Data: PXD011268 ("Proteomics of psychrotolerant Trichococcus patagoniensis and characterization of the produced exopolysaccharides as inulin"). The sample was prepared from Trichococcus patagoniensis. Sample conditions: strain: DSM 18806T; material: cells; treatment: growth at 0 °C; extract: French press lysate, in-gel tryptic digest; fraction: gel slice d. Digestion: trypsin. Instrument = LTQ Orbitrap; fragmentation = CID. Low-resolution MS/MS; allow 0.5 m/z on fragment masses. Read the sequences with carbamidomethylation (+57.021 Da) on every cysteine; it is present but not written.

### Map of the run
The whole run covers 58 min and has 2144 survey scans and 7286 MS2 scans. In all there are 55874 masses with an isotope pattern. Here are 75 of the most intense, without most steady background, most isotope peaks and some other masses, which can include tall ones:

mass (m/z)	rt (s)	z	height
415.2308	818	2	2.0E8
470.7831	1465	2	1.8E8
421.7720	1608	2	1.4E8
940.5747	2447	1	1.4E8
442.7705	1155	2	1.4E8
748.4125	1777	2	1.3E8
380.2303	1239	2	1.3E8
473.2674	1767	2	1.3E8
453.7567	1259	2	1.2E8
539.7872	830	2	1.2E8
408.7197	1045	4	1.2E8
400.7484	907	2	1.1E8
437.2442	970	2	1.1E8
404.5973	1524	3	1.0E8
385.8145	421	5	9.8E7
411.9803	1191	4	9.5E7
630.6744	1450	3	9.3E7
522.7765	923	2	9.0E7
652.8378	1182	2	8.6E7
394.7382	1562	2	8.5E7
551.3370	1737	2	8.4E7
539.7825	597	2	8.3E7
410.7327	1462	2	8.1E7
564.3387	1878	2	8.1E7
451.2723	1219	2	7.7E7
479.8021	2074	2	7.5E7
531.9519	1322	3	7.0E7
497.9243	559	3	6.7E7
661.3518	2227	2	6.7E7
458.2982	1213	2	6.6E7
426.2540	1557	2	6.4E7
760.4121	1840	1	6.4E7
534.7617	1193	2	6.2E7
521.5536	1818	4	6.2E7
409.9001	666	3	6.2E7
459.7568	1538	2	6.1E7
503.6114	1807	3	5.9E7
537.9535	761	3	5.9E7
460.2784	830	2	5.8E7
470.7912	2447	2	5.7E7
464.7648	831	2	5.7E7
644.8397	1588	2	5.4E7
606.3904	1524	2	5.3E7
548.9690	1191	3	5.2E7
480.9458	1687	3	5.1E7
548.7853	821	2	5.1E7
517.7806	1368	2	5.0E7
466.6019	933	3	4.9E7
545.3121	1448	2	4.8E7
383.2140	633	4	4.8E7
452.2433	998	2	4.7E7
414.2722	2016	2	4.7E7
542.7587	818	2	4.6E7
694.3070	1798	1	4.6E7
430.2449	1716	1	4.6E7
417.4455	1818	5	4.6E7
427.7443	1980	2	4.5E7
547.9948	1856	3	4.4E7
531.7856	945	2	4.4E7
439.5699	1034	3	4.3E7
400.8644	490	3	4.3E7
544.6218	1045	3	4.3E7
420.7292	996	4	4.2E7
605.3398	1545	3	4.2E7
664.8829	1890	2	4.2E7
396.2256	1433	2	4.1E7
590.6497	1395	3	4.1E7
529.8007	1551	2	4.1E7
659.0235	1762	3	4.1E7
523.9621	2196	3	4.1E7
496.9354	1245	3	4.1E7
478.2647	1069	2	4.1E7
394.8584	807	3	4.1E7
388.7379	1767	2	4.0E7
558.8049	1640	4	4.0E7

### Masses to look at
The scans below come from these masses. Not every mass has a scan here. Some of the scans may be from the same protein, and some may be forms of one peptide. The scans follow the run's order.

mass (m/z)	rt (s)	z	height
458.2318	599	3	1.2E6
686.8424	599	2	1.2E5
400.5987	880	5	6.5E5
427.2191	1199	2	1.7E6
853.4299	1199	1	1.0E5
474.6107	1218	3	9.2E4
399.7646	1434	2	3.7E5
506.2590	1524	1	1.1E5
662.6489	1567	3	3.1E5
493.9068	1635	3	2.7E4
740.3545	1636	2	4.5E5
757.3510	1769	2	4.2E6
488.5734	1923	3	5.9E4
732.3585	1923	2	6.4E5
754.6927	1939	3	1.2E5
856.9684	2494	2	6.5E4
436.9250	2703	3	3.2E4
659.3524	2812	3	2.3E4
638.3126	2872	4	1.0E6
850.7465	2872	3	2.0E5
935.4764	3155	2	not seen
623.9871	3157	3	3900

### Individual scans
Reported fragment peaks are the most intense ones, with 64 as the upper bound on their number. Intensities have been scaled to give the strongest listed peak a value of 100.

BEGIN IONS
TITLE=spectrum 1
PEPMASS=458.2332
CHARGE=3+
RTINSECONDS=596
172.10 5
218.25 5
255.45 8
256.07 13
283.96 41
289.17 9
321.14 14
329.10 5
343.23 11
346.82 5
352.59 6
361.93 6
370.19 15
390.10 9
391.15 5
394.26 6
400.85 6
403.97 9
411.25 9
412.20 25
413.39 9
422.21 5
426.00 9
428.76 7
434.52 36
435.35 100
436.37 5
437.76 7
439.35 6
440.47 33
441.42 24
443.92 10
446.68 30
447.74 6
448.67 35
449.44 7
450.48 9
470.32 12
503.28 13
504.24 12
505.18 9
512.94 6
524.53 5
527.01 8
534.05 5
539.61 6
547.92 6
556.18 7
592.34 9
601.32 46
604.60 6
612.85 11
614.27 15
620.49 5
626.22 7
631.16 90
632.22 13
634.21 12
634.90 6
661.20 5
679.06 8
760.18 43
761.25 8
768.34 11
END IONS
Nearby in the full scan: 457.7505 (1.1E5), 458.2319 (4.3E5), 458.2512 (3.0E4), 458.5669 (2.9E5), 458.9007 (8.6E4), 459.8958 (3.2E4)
ID: GNNRPAEEAISSK, probability 99%
Peak labels: 601.32: y11^2+, 434.52: b8^2+ or y4, 370.19: b7^2+, 614.27: b12^2+, 321.14: y3, 634.21: y6, 470.32: b9^2+, 592.34: y11-H2O^2+ or b6-H2O, 527.01: b10^2+, 172.10: b2

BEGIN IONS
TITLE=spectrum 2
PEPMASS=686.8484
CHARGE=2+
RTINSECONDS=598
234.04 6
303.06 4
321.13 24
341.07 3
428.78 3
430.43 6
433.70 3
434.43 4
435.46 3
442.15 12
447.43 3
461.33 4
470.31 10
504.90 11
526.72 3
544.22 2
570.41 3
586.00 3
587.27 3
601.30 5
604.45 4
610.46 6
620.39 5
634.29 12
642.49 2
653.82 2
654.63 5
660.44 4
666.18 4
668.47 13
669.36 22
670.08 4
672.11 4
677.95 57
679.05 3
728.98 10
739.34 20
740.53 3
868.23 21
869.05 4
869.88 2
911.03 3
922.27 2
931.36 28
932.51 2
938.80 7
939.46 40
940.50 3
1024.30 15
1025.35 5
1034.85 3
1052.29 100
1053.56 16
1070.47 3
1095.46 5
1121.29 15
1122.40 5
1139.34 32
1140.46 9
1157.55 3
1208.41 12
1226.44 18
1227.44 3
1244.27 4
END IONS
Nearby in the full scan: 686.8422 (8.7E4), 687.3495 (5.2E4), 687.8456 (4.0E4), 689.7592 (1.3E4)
The same neutral mass as scan 1, at another charge and at about the same time. Recurring here: that scan's b9^2+, y3, y6 and y11^2+.
ID: GNNRPAEEAISSK, probability 99%
Peak labels: 1052.29: b10, 677.95: precursor-H2O^2+, 939.46: b9, 1139.34: b11, 931.36: y9, 321.13: y3, 868.23: b8, 739.34: b7, 1226.44: b12, 1121.29: b11-H2O, 634.29: y6, 1208.41: b12-H2O, 442.15: b4, 470.31: b9^2+, 1140.46: b11 iso1, 234.04: y2, 601.30: y11^2+, 303.06: y3-H2O, 869.05: b8 iso1, 940.50: b9 iso1, 1227.44: b12 iso1, 740.53: b7 iso1, 1070.47: y10-NH3, 544.22: y10^2+, 922.27: b9-NH3, 932.51: y9 iso1

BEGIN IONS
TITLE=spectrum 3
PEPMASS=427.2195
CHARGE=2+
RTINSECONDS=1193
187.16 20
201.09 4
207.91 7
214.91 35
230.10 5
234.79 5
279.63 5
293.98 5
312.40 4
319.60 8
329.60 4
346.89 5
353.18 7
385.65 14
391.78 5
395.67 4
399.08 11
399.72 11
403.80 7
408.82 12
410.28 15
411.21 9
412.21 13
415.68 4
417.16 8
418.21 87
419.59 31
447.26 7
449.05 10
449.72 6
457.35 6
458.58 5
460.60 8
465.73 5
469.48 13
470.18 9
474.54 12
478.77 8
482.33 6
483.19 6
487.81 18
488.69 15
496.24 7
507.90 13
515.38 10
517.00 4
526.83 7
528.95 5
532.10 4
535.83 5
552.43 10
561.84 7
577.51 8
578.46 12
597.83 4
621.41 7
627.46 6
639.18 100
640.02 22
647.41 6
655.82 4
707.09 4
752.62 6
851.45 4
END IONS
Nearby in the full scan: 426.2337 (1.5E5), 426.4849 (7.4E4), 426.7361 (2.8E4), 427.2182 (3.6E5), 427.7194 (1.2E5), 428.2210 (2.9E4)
ID: TLSFEEK, probability 95%
Peak labels: 639.18: y5, 418.21: precursor-H2O^2+, 214.91: b2, 640.02: y5 iso1, 187.16: a2, 449.05: b4, 707.09: b6

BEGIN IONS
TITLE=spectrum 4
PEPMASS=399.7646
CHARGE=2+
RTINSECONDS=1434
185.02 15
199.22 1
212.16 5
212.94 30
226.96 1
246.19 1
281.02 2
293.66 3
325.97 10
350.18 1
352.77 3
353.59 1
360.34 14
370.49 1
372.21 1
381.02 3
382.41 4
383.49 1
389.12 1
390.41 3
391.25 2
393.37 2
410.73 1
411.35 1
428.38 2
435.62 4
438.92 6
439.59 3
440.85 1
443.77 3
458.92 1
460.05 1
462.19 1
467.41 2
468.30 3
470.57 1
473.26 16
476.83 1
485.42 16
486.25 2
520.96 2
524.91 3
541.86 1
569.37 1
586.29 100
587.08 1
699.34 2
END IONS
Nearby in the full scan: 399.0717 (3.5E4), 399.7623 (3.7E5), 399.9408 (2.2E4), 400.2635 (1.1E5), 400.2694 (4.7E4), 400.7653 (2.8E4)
ID: VILLNAR, probability 98%
Peak labels: 586.29: y5, 212.94: b2, 473.26: y4, 185.02: a2, 360.34: y3, 325.97: b3, 293.66: y5^2+, 699.34: y6

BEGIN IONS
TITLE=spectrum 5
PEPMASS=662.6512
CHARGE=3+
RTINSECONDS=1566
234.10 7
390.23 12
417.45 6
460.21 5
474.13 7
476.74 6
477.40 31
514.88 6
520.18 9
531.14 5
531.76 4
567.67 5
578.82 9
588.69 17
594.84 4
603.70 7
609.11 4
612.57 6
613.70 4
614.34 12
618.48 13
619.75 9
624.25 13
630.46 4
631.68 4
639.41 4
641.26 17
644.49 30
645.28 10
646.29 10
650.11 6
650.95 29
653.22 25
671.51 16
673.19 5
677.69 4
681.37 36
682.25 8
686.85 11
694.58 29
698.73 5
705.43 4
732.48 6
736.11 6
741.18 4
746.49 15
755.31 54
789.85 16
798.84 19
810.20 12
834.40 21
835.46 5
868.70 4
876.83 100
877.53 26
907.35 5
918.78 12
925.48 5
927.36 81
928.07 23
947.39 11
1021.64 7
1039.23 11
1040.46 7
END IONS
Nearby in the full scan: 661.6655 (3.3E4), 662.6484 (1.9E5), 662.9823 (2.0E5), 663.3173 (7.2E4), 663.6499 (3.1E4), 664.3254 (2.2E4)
ID: TRDAAVGYLNDEGFSRTN, probability 99%
Peak labels: 876.83: b16^2+, 927.36: b17^2+, 755.31: b14^2+, 681.37: y6, 477.40: y4, 644.49: b12-H2O^2+, 653.22: b12^2+ or b7-H2O, 834.40: b8, 588.69: b11^2+, 789.85: b15-H2O^2+, 671.51: b7, 746.49: b14-H2O^2+, 624.25: y5, 614.34: b6, 810.20: y7, 390.23: y3, 947.39: b9, 686.85: y12^2+, 520.18: y9^2+, 682.25: y6 iso1, 234.10: y2, 460.21: y4-NH3, 907.35: y8-H2O, 835.46: b8 iso1, 925.48: y8

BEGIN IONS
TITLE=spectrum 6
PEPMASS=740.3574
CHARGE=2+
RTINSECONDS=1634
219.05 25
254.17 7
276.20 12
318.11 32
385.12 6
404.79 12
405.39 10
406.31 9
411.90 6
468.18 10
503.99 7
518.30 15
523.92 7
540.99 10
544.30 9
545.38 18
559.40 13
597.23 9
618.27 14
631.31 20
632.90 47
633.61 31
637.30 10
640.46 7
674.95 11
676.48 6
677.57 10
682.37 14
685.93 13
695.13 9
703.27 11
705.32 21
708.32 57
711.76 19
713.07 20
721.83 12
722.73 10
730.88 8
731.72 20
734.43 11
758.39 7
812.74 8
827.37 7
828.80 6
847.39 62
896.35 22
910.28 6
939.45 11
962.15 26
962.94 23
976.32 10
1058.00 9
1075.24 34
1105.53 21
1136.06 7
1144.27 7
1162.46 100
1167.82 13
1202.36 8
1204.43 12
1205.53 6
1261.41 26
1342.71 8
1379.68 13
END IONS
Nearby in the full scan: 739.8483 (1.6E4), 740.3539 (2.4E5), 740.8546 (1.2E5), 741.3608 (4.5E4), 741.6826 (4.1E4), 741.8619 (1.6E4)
ID: M[+15.9949]AVGEELTDIETR, probability 99%
Peak labels: 1162.46: y10, 847.39: y7, 632.90: y5 or b6, 1075.24: b10, 318.11: b3, 1261.41: y11, 219.05: b2, 1105.53: y9, 631.31: y11^2+, 518.30: y4, 1204.43: b11, 276.20: y2, 734.43: y6, 976.32: y8, 405.39: y3, 503.99: b5, 1205.53: b11 iso1

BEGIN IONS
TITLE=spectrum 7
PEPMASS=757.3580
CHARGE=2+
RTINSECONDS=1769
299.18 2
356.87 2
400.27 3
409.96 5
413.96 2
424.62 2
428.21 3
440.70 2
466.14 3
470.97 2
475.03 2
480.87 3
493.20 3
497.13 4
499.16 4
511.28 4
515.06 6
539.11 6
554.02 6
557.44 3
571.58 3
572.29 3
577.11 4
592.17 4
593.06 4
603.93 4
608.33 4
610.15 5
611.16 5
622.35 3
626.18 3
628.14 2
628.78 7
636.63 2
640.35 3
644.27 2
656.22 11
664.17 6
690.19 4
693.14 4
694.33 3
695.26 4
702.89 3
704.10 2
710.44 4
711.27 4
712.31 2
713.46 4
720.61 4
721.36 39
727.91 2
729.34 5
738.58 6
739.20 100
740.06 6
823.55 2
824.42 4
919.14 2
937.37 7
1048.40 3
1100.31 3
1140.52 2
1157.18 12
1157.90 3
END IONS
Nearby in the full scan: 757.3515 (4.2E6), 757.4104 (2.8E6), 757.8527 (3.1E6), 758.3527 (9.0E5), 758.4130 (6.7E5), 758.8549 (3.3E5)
ID: DAAVGYLNDEGFSR, probability 99%
Peak labels: 1157.18: y10, 656.22: y12-NH3^2+, 937.37: y8, 690.19: b7, 1100.31: y9, 1048.40: b10, 466.14: y4, 413.96: b5

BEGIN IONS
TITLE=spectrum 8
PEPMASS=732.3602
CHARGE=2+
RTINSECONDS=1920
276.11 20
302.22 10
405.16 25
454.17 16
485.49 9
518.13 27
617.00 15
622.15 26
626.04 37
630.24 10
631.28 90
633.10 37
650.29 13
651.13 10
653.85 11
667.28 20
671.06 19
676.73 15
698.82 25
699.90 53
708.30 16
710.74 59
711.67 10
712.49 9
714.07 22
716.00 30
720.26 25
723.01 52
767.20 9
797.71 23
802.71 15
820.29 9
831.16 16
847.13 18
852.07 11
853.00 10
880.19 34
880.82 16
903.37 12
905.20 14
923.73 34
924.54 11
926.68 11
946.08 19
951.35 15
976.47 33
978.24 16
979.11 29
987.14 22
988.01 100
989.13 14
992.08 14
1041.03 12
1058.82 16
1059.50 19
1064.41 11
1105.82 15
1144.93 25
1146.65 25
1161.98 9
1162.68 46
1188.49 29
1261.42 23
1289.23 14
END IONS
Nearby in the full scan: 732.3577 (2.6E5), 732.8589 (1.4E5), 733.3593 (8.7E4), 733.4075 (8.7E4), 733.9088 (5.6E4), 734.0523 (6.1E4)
Compared with scan 6, the neutral mass is about 15.99 Da lighter. Shared peaks include that scan's y2, y3, y4, y8, y10, y11 and y11^2+. Shifted by that mass: that scan's b3 to 302.22, b10 to 1059.50, b11 to 1188.49.
ID: MAVGEELTDIETR, probability 99%
Peak labels: 631.28: y11^2+, 723.01: precursor-H2O^2+, 1162.68: y10, 633.10: y5, 976.47: y8, 1188.49: b11, 518.13: y4, 405.16: y3, 1261.42: y11, 276.11: y2, 1059.50: b10, 831.16: b8, 302.22: b3

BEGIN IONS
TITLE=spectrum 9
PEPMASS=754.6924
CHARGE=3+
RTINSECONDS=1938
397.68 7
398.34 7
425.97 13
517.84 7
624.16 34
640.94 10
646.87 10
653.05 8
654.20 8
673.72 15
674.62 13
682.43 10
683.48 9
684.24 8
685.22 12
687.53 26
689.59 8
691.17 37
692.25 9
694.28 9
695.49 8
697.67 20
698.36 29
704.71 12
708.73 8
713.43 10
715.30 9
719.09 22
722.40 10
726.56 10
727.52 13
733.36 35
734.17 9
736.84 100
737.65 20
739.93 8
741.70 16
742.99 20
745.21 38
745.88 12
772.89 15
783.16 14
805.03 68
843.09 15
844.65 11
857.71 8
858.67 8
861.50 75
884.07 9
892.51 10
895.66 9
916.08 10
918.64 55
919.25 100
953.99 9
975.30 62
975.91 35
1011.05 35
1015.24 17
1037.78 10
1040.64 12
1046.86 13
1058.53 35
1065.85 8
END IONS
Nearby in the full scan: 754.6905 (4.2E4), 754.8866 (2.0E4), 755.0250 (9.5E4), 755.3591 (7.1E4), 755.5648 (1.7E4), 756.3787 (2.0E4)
ID: GLAALDIDM[+15.9949]VNVHAAGGSEMM[+15.9949]K, probability 60%; alternatively GLAALDIDM[+15.9949]VNVHAAGGSEM[+15.9949]MK, probability 40%
Peak labels (top candidate): 861.50: y16^2+, 805.03: y15^2+, 975.30: y18^2+, 918.64: y17^2+, 1011.05: y19^2+, 1058.53: b21^2+, 624.16: y12^2+, 698.36: y6, 719.09: b14^2+, 673.72: y13^2+, 783.16: b16^2+, 1046.86: y20^2+, 517.84: y10^2+, 398.34: a5

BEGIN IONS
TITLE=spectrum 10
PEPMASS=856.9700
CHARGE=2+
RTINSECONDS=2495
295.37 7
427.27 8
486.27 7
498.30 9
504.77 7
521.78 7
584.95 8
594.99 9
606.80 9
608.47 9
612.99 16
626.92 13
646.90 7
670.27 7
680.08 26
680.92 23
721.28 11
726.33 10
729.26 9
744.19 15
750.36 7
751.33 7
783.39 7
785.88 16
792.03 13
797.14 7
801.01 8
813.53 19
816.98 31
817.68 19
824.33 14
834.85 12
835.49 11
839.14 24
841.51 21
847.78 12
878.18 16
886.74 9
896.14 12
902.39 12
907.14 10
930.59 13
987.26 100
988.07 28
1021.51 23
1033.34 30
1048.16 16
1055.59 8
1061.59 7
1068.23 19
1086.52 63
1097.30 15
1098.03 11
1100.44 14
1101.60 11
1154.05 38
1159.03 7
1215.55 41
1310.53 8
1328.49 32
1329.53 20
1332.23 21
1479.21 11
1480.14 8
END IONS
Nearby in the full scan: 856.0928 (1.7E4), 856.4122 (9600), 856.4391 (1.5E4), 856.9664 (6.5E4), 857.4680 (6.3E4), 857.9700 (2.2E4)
ID: AAEIIEVGIHGLEFSK, probability 99%
Peak labels: 987.26: y9, 1086.52: y10, 1215.55: y11, 1328.49: y12, 816.98: y7, 1033.34: b10, 988.07: y9 iso1, 680.08: y6, 1329.53: y12 iso1, 785.88: y14^2+, 878.18: b9-H2O, 626.92: b6, 896.14: b9, 847.78: precursor-H2O^2+, 721.28: y13^2+, 726.33: b7, 498.30: b5, 1310.53: y12-H2O, 783.39: b8

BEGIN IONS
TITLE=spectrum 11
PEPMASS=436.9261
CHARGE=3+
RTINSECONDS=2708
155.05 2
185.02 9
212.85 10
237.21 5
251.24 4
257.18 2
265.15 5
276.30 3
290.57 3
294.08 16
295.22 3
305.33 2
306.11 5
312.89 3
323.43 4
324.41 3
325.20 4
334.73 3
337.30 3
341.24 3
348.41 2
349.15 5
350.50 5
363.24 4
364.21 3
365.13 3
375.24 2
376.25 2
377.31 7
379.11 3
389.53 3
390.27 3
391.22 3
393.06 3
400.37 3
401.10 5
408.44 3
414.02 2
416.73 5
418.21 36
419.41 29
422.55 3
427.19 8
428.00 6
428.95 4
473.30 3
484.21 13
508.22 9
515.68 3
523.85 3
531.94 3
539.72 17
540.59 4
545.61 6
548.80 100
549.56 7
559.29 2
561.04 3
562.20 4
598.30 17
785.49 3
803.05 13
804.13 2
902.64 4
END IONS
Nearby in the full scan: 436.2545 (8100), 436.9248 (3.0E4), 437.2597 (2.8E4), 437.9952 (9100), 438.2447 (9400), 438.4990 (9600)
ID: LVELGKIFDFK, probability 95%
Peak labels: 548.80: y9^2+, 598.30: y10^2+, 539.72: y9-H2O^2+, 294.08: y2, 484.21: y8^2+, 508.22: b9^2+, 185.02: a2

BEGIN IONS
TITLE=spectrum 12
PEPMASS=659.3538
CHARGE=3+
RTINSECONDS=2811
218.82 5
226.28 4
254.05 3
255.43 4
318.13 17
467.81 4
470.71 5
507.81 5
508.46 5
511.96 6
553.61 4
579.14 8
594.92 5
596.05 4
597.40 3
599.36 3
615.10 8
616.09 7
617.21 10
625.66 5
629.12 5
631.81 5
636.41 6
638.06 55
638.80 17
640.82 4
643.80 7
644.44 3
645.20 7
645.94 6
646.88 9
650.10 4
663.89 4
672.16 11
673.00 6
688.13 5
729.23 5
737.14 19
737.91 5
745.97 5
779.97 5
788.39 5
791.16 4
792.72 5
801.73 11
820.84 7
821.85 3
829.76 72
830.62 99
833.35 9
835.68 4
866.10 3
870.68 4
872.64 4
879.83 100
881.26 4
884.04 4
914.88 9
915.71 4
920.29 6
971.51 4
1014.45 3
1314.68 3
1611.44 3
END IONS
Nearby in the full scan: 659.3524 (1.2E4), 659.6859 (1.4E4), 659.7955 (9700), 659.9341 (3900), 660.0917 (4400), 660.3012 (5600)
ID: M[+15.9949]AVGEELTDIETRLLAAK, probability 99%
Peak labels: 879.83: y16^2+ or b16^2+, 829.76: y15^2+, 737.14: y13^2+, 318.13: b3, 672.16: y12^2+, 801.73: y14^2+, 914.88: y17^2+, 507.81: y9^2+, 644.44: b12-H2O^2+

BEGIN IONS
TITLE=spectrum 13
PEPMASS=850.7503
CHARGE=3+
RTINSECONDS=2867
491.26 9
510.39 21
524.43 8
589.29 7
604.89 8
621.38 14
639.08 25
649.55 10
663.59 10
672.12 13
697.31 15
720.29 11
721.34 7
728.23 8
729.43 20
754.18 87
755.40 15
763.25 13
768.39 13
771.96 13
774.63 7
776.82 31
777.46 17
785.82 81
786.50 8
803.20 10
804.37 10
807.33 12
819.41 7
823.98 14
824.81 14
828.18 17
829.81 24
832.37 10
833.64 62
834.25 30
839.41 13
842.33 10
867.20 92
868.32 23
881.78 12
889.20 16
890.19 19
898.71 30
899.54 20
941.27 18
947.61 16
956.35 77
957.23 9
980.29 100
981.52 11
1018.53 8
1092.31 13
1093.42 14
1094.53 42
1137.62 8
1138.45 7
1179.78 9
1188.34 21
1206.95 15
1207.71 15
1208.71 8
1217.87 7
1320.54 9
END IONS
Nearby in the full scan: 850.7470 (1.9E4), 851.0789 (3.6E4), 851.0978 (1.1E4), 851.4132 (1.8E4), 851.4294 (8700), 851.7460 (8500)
ID: HNDGEKETATFLNLLLDEM[+15.9949]STR, probability 99%
Peak labels: 980.29: y8, 867.20: y7, 754.18: y6, 785.82: b14^2+, 956.35: b17^2+, 1094.53: b19^2+, 776.82: b14-H2O^2+, 898.71: b16^2+, 639.08: y5, 868.32: y7 iso1, 1188.34: b21^2+, 729.43: b13^2+, 1206.95: y21^2+, 1093.42: y9, 672.12: b12^2+, 1092.31: y19^2+, 842.33: b15^2+, 1320.54: y11

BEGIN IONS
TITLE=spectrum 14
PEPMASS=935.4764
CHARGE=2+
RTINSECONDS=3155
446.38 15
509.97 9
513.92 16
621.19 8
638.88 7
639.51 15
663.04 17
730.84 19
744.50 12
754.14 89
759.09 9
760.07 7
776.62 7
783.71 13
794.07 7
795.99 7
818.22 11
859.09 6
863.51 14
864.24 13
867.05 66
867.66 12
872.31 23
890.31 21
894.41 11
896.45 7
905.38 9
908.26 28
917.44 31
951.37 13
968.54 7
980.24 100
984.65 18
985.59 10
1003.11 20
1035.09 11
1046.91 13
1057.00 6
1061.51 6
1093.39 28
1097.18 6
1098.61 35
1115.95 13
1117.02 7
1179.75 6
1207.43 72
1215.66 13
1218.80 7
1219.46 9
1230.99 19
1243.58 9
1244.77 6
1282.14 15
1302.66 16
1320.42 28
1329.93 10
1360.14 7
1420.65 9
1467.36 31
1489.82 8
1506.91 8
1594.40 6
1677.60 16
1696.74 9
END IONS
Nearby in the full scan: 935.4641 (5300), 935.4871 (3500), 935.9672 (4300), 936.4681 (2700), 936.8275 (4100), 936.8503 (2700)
Relative to scan 13, this peptide measures about 680.29 Da lighter. The peaks in common include scan 13's y5, y6, y7, y8, y9 and y11.
ID: ETATFLNLLLDEM[+15.9949]STR, probability 99%
Peak labels: 980.24: y8, 754.14: y6, 1207.43: y10, 867.05: y7, 1467.36: y12, 1320.42: y11, 1093.39: y9, 872.31: b8-H2O, 890.31: b8, 1003.11: b9, 663.04: b6, 1677.60: b15-H2O, 759.09: b7-H2O, 509.97: y4, 621.19: y5-H2O, 638.88: y5, 1594.40: b14

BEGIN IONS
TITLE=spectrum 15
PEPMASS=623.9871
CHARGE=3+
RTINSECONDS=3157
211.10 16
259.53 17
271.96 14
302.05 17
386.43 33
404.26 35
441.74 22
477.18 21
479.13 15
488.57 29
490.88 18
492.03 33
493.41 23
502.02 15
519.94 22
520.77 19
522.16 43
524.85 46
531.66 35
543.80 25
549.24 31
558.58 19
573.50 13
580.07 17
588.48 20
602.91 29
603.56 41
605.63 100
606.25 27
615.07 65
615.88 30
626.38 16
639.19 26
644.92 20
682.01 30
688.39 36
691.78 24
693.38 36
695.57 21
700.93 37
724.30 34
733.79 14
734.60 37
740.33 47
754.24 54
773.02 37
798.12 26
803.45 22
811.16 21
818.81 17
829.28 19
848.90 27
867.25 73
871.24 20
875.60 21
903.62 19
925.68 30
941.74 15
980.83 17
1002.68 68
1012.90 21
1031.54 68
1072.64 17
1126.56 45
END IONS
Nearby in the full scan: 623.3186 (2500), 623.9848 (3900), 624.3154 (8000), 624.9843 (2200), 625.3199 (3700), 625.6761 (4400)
The same neutral mass as scan 14, in a different charge state and at about the same time. The peaks in common include that scan's y5, y6 and y7.
ID: ETATFLNLLLDEM[+15.9949]STR, probability 90%
Peak labels: 867.25: y7, 754.24: y6, 734.60: y12^2+, 848.90: b15^2+, 798.12: b14^2+, 639.19: y5, 871.24: y15^2+, 490.88: y8^2+, 302.05: b3

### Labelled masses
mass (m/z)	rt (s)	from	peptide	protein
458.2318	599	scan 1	GNNRPAEEAISSK	azoR
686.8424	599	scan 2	GNNRPAEEAISSK	azoR
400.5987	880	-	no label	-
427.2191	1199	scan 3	TLSFEEK	Uncharacterized protein (A0A2T5IBB8)
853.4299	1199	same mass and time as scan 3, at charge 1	TLSFEEK	Uncharacterized protein (A0A2T5IBB8)
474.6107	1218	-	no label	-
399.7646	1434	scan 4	VILLNAR	azoR
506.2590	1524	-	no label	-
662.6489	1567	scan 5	TRDAAVGYLNDEGFSRTN	Uncharacterized protein (A0A2T5IBB8)
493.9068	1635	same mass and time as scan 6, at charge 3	M[+15.9949]AVGEELTDIETR	azoR
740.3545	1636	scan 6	M[+15.9949]AVGEELTDIETR	azoR
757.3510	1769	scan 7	DAAVGYLNDEGFSR	Uncharacterized protein (A0A2T5IBB8)
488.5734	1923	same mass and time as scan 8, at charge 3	MAVGEELTDIETR	azoR
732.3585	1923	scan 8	MAVGEELTDIETR	azoR
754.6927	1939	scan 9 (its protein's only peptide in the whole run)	GLAALDIDM[+15.9949]VNVHAAGGSEMM[+15.9949]K (site uncertain)	pyrF (rests on one peptide)
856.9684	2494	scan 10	AAEIIEVGIHGLEFSK	Helix-turn-helix protein (A0A2T5INV2)
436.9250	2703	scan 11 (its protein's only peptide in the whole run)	LVELGKIFDFK	ribulose-phosphate 3-epimerase (A0A2T5IFW4) (rests on one peptide)
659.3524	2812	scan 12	M[+15.9949]AVGEELTDIETRLLAAK	azoR
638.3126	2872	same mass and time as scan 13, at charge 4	HNDGEKETATFLNLLLDEM[+15.9949]STR	Helix-turn-helix protein (A0A2T5INV2)
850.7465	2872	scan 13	HNDGEKETATFLNLLLDEM[+15.9949]STR	Helix-turn-helix protein (A0A2T5INV2)
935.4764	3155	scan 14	ETATFLNLLLDEM[+15.9949]STR	Helix-turn-helix protein (A0A2T5INV2)
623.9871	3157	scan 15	ETATFLNLLLDEM[+15.9949]STR	Helix-turn-helix protein (A0A2T5INV2)

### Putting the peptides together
- Scans 1, 2, 4, 6, 8 and 12: 4 peptides of FMN dependent NADH:quinone oxidoreductase (azoR, A0A2T5IQF3). These scans cover residues 8-20, 61-78 and 137-143 of its 208 residues.
- Scans 3, 5 and 7: 3 peptides of Uncharacterized protein (C8U37_12429, A0A2T5IBB8). These scans cover residues 2-8 and 137-154 of its 154 residues.
- Scans 10, 13, 14 and 15: 3 peptides of Helix-turn-helix protein (C8U37_104135, A0A2T5INV2). These scans cover residues 80-95 and 108-129 of its 270 residues.